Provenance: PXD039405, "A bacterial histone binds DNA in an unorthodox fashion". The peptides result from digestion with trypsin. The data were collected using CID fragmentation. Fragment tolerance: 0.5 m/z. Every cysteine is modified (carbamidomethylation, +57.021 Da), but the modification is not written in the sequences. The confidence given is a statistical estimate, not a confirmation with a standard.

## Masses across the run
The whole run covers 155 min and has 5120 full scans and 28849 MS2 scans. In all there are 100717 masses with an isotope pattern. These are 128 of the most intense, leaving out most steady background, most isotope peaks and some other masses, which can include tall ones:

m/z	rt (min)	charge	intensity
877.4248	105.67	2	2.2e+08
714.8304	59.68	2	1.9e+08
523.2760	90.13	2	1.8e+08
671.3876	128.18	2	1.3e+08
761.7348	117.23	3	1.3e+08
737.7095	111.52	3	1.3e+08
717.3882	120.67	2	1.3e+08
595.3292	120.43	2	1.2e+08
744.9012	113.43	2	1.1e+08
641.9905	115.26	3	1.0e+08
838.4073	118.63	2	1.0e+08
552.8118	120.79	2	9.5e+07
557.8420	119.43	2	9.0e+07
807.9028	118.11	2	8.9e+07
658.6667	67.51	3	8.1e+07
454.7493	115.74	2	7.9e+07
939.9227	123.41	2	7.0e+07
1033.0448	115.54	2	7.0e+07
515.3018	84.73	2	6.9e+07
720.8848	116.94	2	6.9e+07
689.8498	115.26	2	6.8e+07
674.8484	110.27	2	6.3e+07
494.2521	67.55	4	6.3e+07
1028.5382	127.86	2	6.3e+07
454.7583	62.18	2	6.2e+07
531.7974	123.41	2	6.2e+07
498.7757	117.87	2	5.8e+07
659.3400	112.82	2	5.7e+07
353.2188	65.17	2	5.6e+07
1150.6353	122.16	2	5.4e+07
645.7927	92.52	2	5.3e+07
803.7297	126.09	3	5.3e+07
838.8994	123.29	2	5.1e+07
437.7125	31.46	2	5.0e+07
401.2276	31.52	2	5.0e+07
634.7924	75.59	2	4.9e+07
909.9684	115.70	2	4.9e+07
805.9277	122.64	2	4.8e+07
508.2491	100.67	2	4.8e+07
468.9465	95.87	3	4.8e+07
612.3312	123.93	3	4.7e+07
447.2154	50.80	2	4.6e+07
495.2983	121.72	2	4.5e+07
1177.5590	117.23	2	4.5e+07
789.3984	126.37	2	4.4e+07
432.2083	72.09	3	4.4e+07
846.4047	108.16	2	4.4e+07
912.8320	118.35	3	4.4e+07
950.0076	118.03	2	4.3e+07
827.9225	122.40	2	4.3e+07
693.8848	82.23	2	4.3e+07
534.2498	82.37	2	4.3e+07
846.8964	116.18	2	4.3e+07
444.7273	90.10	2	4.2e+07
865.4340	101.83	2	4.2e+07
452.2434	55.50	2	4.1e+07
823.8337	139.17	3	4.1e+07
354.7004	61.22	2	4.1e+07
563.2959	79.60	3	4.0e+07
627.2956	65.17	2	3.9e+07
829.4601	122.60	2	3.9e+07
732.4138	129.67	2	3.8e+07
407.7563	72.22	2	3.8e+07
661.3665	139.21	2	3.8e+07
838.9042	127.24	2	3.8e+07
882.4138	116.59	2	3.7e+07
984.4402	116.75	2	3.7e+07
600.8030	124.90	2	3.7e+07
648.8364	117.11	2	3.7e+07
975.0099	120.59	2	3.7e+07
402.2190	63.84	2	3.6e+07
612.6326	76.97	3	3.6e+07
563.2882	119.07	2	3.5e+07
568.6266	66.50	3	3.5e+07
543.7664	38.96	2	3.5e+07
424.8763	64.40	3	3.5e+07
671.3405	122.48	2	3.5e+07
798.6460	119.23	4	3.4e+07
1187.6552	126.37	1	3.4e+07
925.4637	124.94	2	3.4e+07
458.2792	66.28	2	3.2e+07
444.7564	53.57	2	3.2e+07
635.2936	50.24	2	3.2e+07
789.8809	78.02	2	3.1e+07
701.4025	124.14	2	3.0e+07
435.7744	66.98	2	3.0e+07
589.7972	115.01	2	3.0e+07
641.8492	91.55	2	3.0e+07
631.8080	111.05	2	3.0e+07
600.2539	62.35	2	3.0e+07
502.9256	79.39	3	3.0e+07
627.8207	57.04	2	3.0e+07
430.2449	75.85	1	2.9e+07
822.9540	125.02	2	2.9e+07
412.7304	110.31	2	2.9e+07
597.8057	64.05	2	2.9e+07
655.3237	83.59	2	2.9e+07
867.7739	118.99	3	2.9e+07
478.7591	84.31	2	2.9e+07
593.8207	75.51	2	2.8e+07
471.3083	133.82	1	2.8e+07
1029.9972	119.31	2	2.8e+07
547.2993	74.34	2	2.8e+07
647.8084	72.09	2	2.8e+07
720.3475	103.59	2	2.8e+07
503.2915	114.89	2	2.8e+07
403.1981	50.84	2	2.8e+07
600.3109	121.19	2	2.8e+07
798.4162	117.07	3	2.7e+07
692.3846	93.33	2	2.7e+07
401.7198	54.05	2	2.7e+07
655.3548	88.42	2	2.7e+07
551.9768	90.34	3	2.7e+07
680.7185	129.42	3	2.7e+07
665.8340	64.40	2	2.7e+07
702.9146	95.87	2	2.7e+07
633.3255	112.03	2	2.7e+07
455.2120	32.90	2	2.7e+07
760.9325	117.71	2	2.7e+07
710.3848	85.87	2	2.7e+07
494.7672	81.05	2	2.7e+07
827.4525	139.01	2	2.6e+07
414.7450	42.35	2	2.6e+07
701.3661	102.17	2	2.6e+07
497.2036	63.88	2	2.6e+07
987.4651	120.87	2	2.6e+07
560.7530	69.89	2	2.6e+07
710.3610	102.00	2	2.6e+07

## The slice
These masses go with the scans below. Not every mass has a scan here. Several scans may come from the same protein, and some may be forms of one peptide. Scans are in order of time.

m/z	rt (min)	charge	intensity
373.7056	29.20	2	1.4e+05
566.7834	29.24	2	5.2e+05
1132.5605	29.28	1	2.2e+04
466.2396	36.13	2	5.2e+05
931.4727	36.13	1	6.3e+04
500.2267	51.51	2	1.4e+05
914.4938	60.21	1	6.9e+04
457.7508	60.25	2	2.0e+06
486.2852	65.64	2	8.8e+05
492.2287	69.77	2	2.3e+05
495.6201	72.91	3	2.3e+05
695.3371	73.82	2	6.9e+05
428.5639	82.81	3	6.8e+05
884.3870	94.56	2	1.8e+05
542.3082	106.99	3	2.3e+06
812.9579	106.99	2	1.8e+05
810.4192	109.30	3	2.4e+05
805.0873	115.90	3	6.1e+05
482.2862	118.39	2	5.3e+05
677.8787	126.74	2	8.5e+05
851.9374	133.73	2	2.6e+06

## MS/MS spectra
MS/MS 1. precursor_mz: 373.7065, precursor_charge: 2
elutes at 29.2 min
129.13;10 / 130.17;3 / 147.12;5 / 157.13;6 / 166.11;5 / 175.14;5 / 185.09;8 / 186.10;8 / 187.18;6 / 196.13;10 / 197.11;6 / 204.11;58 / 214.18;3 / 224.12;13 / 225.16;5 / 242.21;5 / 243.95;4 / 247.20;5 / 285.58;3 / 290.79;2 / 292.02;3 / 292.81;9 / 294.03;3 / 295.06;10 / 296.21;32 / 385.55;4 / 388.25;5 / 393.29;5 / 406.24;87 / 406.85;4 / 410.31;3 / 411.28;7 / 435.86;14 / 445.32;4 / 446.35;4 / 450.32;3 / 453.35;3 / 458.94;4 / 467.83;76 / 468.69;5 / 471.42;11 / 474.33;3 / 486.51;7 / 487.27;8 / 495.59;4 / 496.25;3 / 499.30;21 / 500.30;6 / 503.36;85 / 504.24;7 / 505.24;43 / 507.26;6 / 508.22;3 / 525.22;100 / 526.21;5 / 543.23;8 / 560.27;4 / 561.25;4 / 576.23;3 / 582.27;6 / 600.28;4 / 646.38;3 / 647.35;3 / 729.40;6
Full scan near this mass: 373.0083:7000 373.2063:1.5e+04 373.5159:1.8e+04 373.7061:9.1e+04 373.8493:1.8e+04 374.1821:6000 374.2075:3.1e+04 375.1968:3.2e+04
Explained peaks: y1 147.12 | y2 204.11 | y4 406.24 | y5 505.24 | b2 242.21 | b5 543.23 | y1-18 129.13 | y2-18 186.10 | y4-18 388.25 | y5-18 487.27 | b2-18 224.12 | b4-18 410.31 | b4-17 411.28 | b5-18 525.22 | b6-18 582.27 | a2 214.18
Call: QLVSDGK, highly likely
From: Uncharacterized protein (Bd2212, Q6ML11)

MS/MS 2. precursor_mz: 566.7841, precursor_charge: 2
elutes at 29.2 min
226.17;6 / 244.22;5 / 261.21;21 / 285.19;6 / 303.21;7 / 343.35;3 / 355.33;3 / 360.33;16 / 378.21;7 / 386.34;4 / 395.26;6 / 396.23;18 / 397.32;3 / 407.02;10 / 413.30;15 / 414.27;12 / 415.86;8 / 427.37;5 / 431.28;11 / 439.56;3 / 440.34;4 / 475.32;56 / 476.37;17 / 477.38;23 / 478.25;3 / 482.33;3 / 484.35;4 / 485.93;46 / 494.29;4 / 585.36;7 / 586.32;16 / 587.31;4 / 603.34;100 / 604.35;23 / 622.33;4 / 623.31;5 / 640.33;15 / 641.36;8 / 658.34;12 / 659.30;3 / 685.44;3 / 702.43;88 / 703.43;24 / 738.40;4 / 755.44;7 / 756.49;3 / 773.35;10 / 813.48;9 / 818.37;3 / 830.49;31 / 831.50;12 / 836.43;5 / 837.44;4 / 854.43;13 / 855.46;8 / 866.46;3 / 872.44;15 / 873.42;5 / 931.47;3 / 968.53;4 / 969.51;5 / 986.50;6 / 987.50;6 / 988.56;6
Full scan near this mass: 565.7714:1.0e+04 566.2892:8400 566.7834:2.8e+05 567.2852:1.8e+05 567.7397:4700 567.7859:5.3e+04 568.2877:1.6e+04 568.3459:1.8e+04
Explained peaks: y2 261.21 | y3 360.33 | y4 475.32 | y5 603.34 | y6 702.43 | y7 830.49 | y7^2+ 415.86 | y8 931.47 | b4 303.21 | b5 431.28 | b7 658.34 | b8 773.35 | b9 872.44 | b10 986.50 | y2-17 244.22 | y5-18 585.36 | y5-17 586.32 | y6-17 685.44 | y7-17 813.48 | y9-18^2+ 485.93 | b4-18 285.19 | b5-18 413.30 | b7-18 640.33 | b8-18 755.44 | b9-18 854.43 | b10-18 968.53 | b10-17 969.51 | y4 13C 476.37 | y5-17 13C 587.31 | y5 13C 604.35 | b7 13C 659.30 | y6 13C 703.43 | y7 13C 831.50 | b9 13C 873.42
Call: GSGTQVQDVNK, almost certain
From: Signal recognition particle protein (srp54, Q6ML93)

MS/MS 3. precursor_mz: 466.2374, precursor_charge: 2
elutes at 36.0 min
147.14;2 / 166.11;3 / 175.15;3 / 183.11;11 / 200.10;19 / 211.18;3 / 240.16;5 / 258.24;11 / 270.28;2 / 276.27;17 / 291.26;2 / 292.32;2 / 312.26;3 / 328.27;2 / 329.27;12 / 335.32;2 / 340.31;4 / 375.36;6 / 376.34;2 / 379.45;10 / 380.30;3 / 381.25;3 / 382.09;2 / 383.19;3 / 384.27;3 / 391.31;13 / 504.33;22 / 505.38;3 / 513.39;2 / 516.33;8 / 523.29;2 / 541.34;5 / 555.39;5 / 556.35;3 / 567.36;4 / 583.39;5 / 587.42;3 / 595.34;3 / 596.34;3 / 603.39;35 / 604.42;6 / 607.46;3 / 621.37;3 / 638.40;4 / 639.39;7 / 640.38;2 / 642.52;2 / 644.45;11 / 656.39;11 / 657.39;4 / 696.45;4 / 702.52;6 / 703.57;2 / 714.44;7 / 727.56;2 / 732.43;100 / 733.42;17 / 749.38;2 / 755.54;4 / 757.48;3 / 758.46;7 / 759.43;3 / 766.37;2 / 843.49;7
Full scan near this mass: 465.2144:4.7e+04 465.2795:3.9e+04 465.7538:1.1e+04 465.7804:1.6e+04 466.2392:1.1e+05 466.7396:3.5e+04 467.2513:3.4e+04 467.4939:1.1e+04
Explained peaks: y1 147.14 | y2 276.27 | y3 391.31 | y4 504.33 | y5 603.39 | y6 732.43 | b2 200.10 | b3 329.27 | b5 541.34 | b6 656.39 | y2-18 258.24 | y6-18 714.44 | y7-17 843.49 | b2-17 183.11 | b3-17 312.26 | b5-18 523.29 | b6-18 638.40 | b6-17 639.39 | a5 513.39 | y4 13C 505.38 | y5 13C 604.42 | b6-17 13C 640.38 | b6 13C 657.39 | y6 13C 733.42
Call: AQEVIDEK, highly likely
From: Signal recognition particle protein (srp54, Q6ML93)

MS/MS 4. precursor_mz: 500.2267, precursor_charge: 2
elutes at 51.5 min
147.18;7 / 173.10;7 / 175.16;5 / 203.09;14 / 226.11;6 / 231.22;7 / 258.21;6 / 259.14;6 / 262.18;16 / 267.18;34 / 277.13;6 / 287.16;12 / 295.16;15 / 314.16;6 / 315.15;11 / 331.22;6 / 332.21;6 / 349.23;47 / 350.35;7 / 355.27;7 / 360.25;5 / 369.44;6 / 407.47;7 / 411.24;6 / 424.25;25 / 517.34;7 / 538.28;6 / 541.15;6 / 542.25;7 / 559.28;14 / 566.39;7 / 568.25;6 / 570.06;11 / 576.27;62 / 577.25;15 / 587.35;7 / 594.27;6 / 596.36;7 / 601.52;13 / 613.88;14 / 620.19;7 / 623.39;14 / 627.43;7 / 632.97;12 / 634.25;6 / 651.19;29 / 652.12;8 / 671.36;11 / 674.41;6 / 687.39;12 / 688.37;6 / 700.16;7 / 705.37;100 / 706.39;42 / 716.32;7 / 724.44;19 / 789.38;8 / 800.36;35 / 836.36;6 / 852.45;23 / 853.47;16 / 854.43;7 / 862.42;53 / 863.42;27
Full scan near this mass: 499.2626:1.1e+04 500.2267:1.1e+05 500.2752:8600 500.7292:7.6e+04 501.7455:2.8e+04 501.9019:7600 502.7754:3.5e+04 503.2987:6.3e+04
Explained peaks: y1 147.18 | y2 262.18 | y3 349.23 | y5 576.27 | y6 705.37 | y7 852.45 | b2 295.16 | b3 424.25 | b4 538.28 | b5 651.19 | y3-18 331.22 | y5-17 559.28 | y6-18 687.39 | b2-18 277.13 | b5-17 634.25 | b7-17 836.36 | a2 267.18 | y3 13C 350.35 | y5 13C 577.25 | b5 13C 652.12 | y6 13C 706.39
Call: M[Oxidation]FENLSDK, almost certain
From: Signal recognition particle protein (srp54, Q6ML93)

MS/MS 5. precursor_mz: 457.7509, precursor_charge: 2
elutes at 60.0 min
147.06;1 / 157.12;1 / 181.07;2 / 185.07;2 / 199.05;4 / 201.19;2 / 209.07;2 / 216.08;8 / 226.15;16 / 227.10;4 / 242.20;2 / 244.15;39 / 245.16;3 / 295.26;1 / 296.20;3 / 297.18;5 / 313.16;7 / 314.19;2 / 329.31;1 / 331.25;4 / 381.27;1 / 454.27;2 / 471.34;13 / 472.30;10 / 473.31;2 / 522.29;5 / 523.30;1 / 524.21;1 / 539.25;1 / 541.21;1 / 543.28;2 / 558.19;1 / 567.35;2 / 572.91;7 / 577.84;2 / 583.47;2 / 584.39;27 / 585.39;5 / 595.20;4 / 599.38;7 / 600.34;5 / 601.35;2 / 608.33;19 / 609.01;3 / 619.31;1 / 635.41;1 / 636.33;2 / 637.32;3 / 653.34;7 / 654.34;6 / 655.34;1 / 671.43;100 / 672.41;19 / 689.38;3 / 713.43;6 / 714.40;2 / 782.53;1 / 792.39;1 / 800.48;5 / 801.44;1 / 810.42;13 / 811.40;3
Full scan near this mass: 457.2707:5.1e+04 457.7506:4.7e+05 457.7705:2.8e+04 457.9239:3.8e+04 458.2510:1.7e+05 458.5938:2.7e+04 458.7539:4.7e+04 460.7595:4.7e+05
Explained peaks: y4 471.34 | y5 584.39 | y6 671.43 | y7 800.48 | b3 331.25 | b3-18 313.16 | a2 216.08 | b2-18 or y2-18 226.15 | y2 or b2 244.15 | y5 13C 585.39 | y6 13C 672.41 | y7 13C 801.44
Call: NESINLPK, almost certain
From: Uncharacterized protein (Bd2212, Q6ML11)

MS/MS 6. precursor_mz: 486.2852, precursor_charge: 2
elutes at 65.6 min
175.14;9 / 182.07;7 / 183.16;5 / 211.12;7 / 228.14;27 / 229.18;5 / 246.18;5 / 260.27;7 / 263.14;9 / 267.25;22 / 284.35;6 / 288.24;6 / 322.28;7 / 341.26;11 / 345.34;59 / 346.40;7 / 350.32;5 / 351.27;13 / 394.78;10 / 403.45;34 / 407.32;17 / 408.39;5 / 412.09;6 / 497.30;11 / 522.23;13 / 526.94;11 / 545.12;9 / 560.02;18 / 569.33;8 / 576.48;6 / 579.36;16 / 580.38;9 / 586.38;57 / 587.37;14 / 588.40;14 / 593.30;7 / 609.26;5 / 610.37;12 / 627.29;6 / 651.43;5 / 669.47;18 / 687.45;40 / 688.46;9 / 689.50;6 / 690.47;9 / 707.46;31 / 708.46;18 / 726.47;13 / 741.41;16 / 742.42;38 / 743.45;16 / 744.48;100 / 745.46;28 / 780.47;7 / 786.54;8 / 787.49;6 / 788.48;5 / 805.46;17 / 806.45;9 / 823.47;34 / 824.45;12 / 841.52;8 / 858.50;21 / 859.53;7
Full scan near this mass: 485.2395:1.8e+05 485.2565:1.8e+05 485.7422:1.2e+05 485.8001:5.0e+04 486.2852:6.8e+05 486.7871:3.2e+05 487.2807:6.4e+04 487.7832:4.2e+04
Explained peaks: y1 175.14 | y2 288.24 | y3 345.34 | y5 586.38 | y6 687.45 | y7 744.48 | y8 858.50 | b2 228.14 | b6 627.29 | y5-17 569.33 | y6-18 669.47 | y7-18 726.47 | y8-17 841.52 | b2-17 211.12 | b3-18 267.25 | b5-17 497.30 | b6-18 609.26 | b6-17 610.37 | b8-17 780.47 | y5 13C 587.37 | y6 13C 688.46 | y7 13C 745.46 | y8 13C 859.53
Call: INGTQLGLR, almost certain
From: Uncharacterized protein (Bd2754, Q6MJM0)

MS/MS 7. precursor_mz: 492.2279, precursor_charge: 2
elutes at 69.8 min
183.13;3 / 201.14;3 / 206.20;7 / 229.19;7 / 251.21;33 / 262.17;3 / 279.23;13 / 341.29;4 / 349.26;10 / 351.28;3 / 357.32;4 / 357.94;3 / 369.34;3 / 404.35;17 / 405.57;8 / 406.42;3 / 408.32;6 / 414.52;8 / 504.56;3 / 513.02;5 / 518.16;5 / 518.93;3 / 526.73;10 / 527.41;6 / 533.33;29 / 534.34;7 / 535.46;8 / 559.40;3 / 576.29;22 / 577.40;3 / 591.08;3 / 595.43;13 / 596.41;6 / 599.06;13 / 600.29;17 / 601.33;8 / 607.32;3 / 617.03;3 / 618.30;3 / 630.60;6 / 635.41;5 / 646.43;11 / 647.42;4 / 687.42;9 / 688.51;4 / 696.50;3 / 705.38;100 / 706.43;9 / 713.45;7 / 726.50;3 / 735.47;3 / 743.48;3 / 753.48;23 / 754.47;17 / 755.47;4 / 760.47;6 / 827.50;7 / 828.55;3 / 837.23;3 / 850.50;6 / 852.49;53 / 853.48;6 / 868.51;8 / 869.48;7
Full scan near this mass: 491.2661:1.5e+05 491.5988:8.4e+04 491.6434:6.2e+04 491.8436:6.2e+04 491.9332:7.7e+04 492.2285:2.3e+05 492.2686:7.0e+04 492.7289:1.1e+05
Compared with scan 4, this peptide measures about 16.00 Da lighter. Shared peaks include scan 4's y2, y3, y5, y6 and y7. Shifted by that mass: that scan's b2 to 279.23, b3 to 408.32, b5 to 635.41.
Explained peaks: y2 262.17 | y3 349.26 | y5 576.29 | y6 705.38 | y7 852.49 | b2 279.23 | b3 408.32 | b5 635.41 | y5-17 559.40 | y6-18 687.42 | b5-17 618.30 | a2 251.21 | a5 607.32 | y5 13C 577.40 | y6-18 13C 688.51 | y6 13C 706.43 | y7 13C 853.48
Call: MFENLSDK, almost certain
From: Signal recognition particle protein (srp54, Q6ML93)

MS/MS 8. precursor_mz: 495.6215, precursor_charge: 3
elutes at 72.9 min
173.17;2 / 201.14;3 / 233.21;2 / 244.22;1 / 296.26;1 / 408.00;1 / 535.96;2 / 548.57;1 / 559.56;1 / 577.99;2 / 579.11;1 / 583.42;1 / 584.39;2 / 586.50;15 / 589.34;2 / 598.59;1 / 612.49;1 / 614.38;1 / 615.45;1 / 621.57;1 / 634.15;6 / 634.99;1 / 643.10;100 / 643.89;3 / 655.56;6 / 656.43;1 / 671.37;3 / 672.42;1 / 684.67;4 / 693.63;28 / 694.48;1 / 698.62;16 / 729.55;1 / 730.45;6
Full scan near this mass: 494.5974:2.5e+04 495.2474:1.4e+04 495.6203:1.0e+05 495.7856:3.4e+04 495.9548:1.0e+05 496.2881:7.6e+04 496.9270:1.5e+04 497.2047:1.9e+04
Explained peaks: y6 671.37 | y9^2+ 535.96 | y10^2+ 586.50 | y11^2+ 643.10 | y12^2+ 693.63 | b2 201.14 | y6 13C 672.42
Call: VTLTRNESINLPK, almost certain
From: Uncharacterized protein (Bd2212, Q6ML11)

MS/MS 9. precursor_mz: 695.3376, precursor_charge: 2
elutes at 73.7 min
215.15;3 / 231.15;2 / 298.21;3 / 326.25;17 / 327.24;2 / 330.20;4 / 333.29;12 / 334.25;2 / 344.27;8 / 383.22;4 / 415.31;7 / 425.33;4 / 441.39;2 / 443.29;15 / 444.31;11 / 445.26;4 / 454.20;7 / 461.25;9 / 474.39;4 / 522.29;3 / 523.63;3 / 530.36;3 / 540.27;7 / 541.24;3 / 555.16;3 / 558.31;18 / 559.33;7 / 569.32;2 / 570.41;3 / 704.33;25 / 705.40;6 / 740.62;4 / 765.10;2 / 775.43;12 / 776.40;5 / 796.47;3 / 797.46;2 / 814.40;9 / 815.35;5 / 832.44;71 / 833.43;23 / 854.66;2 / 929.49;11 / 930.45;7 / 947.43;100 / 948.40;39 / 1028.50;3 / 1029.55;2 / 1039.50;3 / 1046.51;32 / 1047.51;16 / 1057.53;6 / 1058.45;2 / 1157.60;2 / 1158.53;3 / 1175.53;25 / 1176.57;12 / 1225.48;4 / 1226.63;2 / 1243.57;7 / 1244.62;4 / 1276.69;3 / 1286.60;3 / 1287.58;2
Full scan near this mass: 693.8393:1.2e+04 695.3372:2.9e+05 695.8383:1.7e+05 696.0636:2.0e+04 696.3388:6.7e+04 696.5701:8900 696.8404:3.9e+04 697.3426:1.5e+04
Explained peaks: -
Call: not identified

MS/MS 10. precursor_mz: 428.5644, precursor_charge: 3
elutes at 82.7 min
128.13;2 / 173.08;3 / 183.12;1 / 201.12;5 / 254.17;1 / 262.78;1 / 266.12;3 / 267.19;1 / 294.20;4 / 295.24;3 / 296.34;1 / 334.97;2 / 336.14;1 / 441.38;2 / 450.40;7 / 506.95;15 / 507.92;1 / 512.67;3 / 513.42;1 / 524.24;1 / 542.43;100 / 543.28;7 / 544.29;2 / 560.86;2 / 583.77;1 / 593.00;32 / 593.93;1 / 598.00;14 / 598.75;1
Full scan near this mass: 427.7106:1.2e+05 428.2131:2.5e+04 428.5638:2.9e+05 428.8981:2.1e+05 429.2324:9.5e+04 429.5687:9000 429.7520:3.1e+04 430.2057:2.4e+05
Explained peaks: y7^2+ 450.40 | y8^2+ 506.95 | y9^2+ 542.43 | y10^2+ 593.00 | b2 201.12 | a2 173.08
Call: VTALEVFHPDR, almost certain
From: Signal recognition particle protein (srp54, Q6ML93)

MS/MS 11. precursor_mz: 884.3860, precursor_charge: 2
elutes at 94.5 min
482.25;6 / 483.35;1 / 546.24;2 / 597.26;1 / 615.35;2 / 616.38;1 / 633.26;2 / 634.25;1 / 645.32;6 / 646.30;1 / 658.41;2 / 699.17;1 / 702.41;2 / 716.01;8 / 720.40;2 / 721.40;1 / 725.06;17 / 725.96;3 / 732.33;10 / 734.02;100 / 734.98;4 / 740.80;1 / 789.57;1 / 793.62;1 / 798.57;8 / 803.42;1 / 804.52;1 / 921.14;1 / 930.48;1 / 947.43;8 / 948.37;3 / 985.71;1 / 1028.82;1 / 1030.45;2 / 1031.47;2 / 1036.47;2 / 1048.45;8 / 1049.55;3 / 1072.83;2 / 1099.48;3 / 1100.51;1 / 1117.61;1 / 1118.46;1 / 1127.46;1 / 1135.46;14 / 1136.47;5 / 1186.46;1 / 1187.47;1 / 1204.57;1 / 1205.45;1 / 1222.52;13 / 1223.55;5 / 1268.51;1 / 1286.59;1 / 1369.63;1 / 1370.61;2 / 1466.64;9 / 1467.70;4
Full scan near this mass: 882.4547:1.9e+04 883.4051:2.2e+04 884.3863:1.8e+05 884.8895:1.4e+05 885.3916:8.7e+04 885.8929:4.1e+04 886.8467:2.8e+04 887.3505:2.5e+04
Explained peaks: y3 482.25 | y4 645.32 | y5 732.33 | y7 947.43 | y8 1048.45 | y9 1135.46 | y10 1222.52 | y12 1466.64 | y12^2+ 734.02 | y13^2+ 798.57 | b6 633.26 | y12-18^2+ 725.06 | b7-18 702.41 | y3 13C 483.35 | y4 13C 646.30 | y7 13C 948.37 | y8 13C 1049.55 | y9 13C 1136.47 | y10 13C 1223.55 | y12 13C 1467.70
Call: ATEPFSSTNTSYCFR, almost certain
From: Putative DNA-binding protein (Bd1709, Q6MMC7)

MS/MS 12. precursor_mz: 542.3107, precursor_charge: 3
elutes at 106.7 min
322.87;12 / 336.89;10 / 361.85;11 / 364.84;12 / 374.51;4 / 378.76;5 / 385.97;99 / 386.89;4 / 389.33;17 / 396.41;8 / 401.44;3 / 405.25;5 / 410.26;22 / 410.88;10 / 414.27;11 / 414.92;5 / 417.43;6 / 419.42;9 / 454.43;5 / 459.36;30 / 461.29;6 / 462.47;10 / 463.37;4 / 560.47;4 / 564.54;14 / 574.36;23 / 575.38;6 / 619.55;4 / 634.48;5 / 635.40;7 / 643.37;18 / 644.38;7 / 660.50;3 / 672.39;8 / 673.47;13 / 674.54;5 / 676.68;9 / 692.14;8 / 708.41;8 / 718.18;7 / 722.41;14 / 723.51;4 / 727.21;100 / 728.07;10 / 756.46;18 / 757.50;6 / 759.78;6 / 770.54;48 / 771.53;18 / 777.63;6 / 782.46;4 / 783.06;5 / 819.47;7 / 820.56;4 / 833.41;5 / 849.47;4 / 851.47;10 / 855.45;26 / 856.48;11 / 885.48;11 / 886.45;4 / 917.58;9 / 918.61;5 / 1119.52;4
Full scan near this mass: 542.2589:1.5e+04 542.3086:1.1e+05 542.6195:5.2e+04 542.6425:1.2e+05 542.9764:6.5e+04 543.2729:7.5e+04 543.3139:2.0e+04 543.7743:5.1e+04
Explained peaks: y4 461.29 | y5 574.36 | y6 673.47 | y7 770.54 | y7^2+ 385.97 | y8 917.58 | y8^2+ 459.36 | y10^2+ 564.54 | y12^2+ 676.68 | y13^2+ 727.21 | y14^2+ 777.63 | b7 708.41 | b8 855.45 | b8-18^2+ 419.42 | y5 13C 575.38 | y6 13C 674.54 | y7 13C 771.53 | b8 13C 856.48 | y8 13C 918.61
Call: ATTSHPLFPVLNSLK, almost certain
From: Uncharacterized protein (Bd2212, Q6ML11)

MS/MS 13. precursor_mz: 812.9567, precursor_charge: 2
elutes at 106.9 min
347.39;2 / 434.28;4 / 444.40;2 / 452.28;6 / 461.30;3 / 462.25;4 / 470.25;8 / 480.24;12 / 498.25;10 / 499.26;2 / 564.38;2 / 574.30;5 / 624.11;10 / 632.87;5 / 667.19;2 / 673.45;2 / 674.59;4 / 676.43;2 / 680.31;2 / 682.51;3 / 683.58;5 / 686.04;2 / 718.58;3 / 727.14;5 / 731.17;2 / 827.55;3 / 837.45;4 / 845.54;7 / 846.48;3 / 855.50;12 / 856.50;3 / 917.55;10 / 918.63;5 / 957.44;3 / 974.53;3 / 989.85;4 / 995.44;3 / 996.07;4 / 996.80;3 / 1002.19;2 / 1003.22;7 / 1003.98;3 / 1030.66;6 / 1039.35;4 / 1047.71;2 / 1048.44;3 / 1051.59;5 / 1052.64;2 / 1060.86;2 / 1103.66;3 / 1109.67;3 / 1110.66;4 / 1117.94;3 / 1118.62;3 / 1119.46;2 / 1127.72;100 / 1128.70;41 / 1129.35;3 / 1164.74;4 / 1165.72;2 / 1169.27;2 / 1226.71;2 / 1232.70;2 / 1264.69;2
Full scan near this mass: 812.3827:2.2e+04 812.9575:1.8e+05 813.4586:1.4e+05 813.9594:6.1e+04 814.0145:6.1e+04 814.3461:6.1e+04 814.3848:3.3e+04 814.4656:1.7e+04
The same neutral mass as scan 12, at another charge and at about the same time. Shared peaks include that scan's b8, y4, y5, y6, y8, y10^2+ and y12^2+.
Explained peaks: y3 347.39 | y4 461.30 | y5 574.30 | y6 673.45 | y8 917.55 | y9 1030.66 | y10 1127.72 | y10^2+ 564.38 | y11^2+ 632.87 | y12^2+ 676.43 | b5 498.25 | b8 855.50 | b10 1051.59 | b11 1164.74 | y10-18 1109.67 | y10-17 1110.66 | y11-18^2+ 624.11 | b5-18 480.24 | b8-18 837.45 | a5 470.25 | b5 13C 499.26 | b8 13C 856.50 | y8 13C 918.63 | b10 13C 1052.64 | y10 13C 1128.70 | b11 13C 1165.72
Call: ATTSHPLFPVLNSLK, almost certain
From: Uncharacterized protein (Bd2212, Q6ML11)

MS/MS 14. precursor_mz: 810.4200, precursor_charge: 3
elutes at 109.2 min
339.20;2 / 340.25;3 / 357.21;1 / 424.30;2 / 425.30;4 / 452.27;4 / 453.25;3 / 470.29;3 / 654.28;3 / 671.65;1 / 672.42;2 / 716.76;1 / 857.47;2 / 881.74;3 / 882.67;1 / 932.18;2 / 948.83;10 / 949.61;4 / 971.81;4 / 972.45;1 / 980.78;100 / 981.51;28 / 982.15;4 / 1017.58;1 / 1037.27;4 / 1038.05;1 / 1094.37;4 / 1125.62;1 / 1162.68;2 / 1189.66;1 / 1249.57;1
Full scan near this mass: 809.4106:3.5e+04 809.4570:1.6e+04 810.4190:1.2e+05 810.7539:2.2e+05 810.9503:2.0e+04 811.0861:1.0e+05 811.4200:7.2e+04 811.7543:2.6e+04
Explained peaks: y10 1189.66 | y15^2+ 881.74 | y17^2+ 980.78 | y17^3+ 654.28 | y18^2+ 1037.27 | y19^2+ 1094.37 | b4 470.29 | b3-17 340.25 | b4-18 452.27
Call: QNNIPTFPTQVGM[Oxidation]KPEEILEK, highly likely
From: Signal recognition particle protein (srp54, Q6ML93)

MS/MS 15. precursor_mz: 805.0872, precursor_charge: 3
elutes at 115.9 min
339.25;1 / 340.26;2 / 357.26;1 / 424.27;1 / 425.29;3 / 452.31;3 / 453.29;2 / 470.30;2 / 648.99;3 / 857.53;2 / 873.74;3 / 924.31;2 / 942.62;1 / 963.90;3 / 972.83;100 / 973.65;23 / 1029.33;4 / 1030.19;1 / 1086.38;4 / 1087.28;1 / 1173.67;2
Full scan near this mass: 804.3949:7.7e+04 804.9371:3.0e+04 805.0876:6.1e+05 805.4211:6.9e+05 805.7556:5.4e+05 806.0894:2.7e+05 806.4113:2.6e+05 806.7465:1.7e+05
Compared with scan 14, the neutral mass is about 16.00 Da lighter. The peaks in common include scan 14's b4. Moved by the same mass, divided by the ion's charge: that scan's y10 to 1173.67, y15^2+ to 873.74, y17^2+ to 972.83, y17^3+ to 648.99, y18^2+ to 1029.33.
Explained peaks: y7 857.53 | y10 1173.67 | y11^3+ 425.29 | y15^2+ 873.74 | y17^2+ 972.83 | y17^3+ 648.99 | y18^2+ 1029.33 | y19^2+ 1086.38 | b3 357.26 | b4 470.30 | b4-18 452.31
Call: QNNIPTFPTQVGMKPEEILEK, highly likely
From: Signal recognition particle protein (srp54, Q6ML93)

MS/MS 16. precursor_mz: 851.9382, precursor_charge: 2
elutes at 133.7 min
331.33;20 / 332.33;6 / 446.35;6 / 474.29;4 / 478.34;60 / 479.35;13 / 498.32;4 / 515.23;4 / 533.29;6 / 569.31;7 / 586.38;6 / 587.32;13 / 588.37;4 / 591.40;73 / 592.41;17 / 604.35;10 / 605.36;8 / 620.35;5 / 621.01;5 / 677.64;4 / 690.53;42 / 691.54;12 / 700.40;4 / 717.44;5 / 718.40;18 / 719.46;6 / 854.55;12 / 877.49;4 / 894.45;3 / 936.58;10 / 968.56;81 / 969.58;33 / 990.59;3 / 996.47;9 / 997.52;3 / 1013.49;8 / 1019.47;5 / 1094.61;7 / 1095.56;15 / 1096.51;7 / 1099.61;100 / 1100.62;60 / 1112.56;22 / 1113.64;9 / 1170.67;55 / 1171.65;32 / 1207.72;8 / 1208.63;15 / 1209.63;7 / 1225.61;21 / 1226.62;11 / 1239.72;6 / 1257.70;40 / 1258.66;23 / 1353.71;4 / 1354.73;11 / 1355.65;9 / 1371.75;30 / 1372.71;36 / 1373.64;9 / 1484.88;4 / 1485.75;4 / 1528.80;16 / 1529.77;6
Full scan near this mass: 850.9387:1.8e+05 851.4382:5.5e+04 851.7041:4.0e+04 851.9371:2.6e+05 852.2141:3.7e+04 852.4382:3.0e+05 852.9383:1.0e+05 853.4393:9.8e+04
Explained peaks: y3 331.33 | y4 478.34 | y5 591.40 | y6 690.53 | y8 968.56 | y9 1099.61 | y10 1170.67 | y11 1257.70 | y12 1371.75 | y13 1484.88 | b4 446.35 | b5 533.29 | b6 604.35 | b9 1013.49 | b10 1112.56 | b11 1225.61 | b12 1372.71 | b14 1528.80 | y11-18 1239.72 | y11-18^2+ 620.35 | y12-18 1353.71 | b5-18 515.23 | b6-18 586.38 | b6-17 587.32 | b7-18 717.44 | b7-17 718.40 | b9-17 996.47 | b10-18 1094.61 | b10-17 1095.56 | b11-18 1207.72 | b11-17 1208.63 | b12-18 or y12-17 1354.73 | y4 13C 479.35 | b6-17 13C 588.37 | y5 13C 592.41 | y6 13C 691.54 | b7-17 13C 719.46 | y8 13C 969.58 | b9-17 13C 997.52 | b10-17 13C 1096.51 | y9 13C 1100.62 | b10 13C 1113.64 | y10 13C 1171.65 | b11-17 13C 1209.63 | b11 13C 1226.62 | y11 13C 1258.66 | b12 13C 1373.64 | y13 13C 1485.75 | b14 13C 1529.77
Call: FALNSAMDYVIFGVR, almost certain
From: Uncharacterized protein (Bd2212, Q6ML11)

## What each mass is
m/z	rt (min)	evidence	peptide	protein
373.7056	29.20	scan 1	QLVSDGK	Uncharacterized protein (Q6ML11)
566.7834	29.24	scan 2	GSGTQVQDVNK	srp54
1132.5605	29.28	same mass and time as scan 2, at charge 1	GSGTQVQDVNK	srp54
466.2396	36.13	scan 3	AQEVIDEK	srp54
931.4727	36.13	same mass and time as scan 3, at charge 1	AQEVIDEK	srp54
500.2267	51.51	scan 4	M[Oxidation]FENLSDK	srp54
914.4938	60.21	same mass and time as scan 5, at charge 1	NESINLPK	Uncharacterized protein (Q6ML11)
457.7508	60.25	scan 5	NESINLPK	Uncharacterized protein (Q6ML11)
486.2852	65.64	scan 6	INGTQLGLR	Uncharacterized protein (Q6MJM0)
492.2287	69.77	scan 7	MFENLSDK	srp54
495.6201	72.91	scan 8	VTLTRNESINLPK	Uncharacterized protein (Q6ML11)
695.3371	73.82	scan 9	unassigned	-
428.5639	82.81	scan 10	VTALEVFHPDR	srp54
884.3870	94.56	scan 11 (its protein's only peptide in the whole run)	ATEPFSSTNTSYCFR	Putative DNA-binding protein (Q6MMC7) (rests on one peptide)
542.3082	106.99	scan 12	ATTSHPLFPVLNSLK	Uncharacterized protein (Q6ML11)
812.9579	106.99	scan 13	ATTSHPLFPVLNSLK	Uncharacterized protein (Q6ML11)
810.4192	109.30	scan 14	QNNIPTFPTQVGM[Oxidation]KPEEILEK	srp54
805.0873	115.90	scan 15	QNNIPTFPTQVGMKPEEILEK	srp54
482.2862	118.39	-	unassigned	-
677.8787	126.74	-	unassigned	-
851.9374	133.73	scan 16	FALNSAMDYVIFGVR	Uncharacterized protein (Q6ML11)

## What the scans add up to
- Scans 1, 5, 8, 12, 13 and 16: 5 peptides of Uncharacterized protein (Bd2212, Q6ML11). These scans cover residues 52-66, 108-114, 143-157 and 174-186 of its 995 residues.
- Scans 2, 3, 4, 7, 10, 14 and 15: 5 peptides of Signal recognition particle protein (srp54, Q6ML93). These scans cover residues 8-15, 160-180, 285-295, 313-320 and 411-421 of its 450 residues.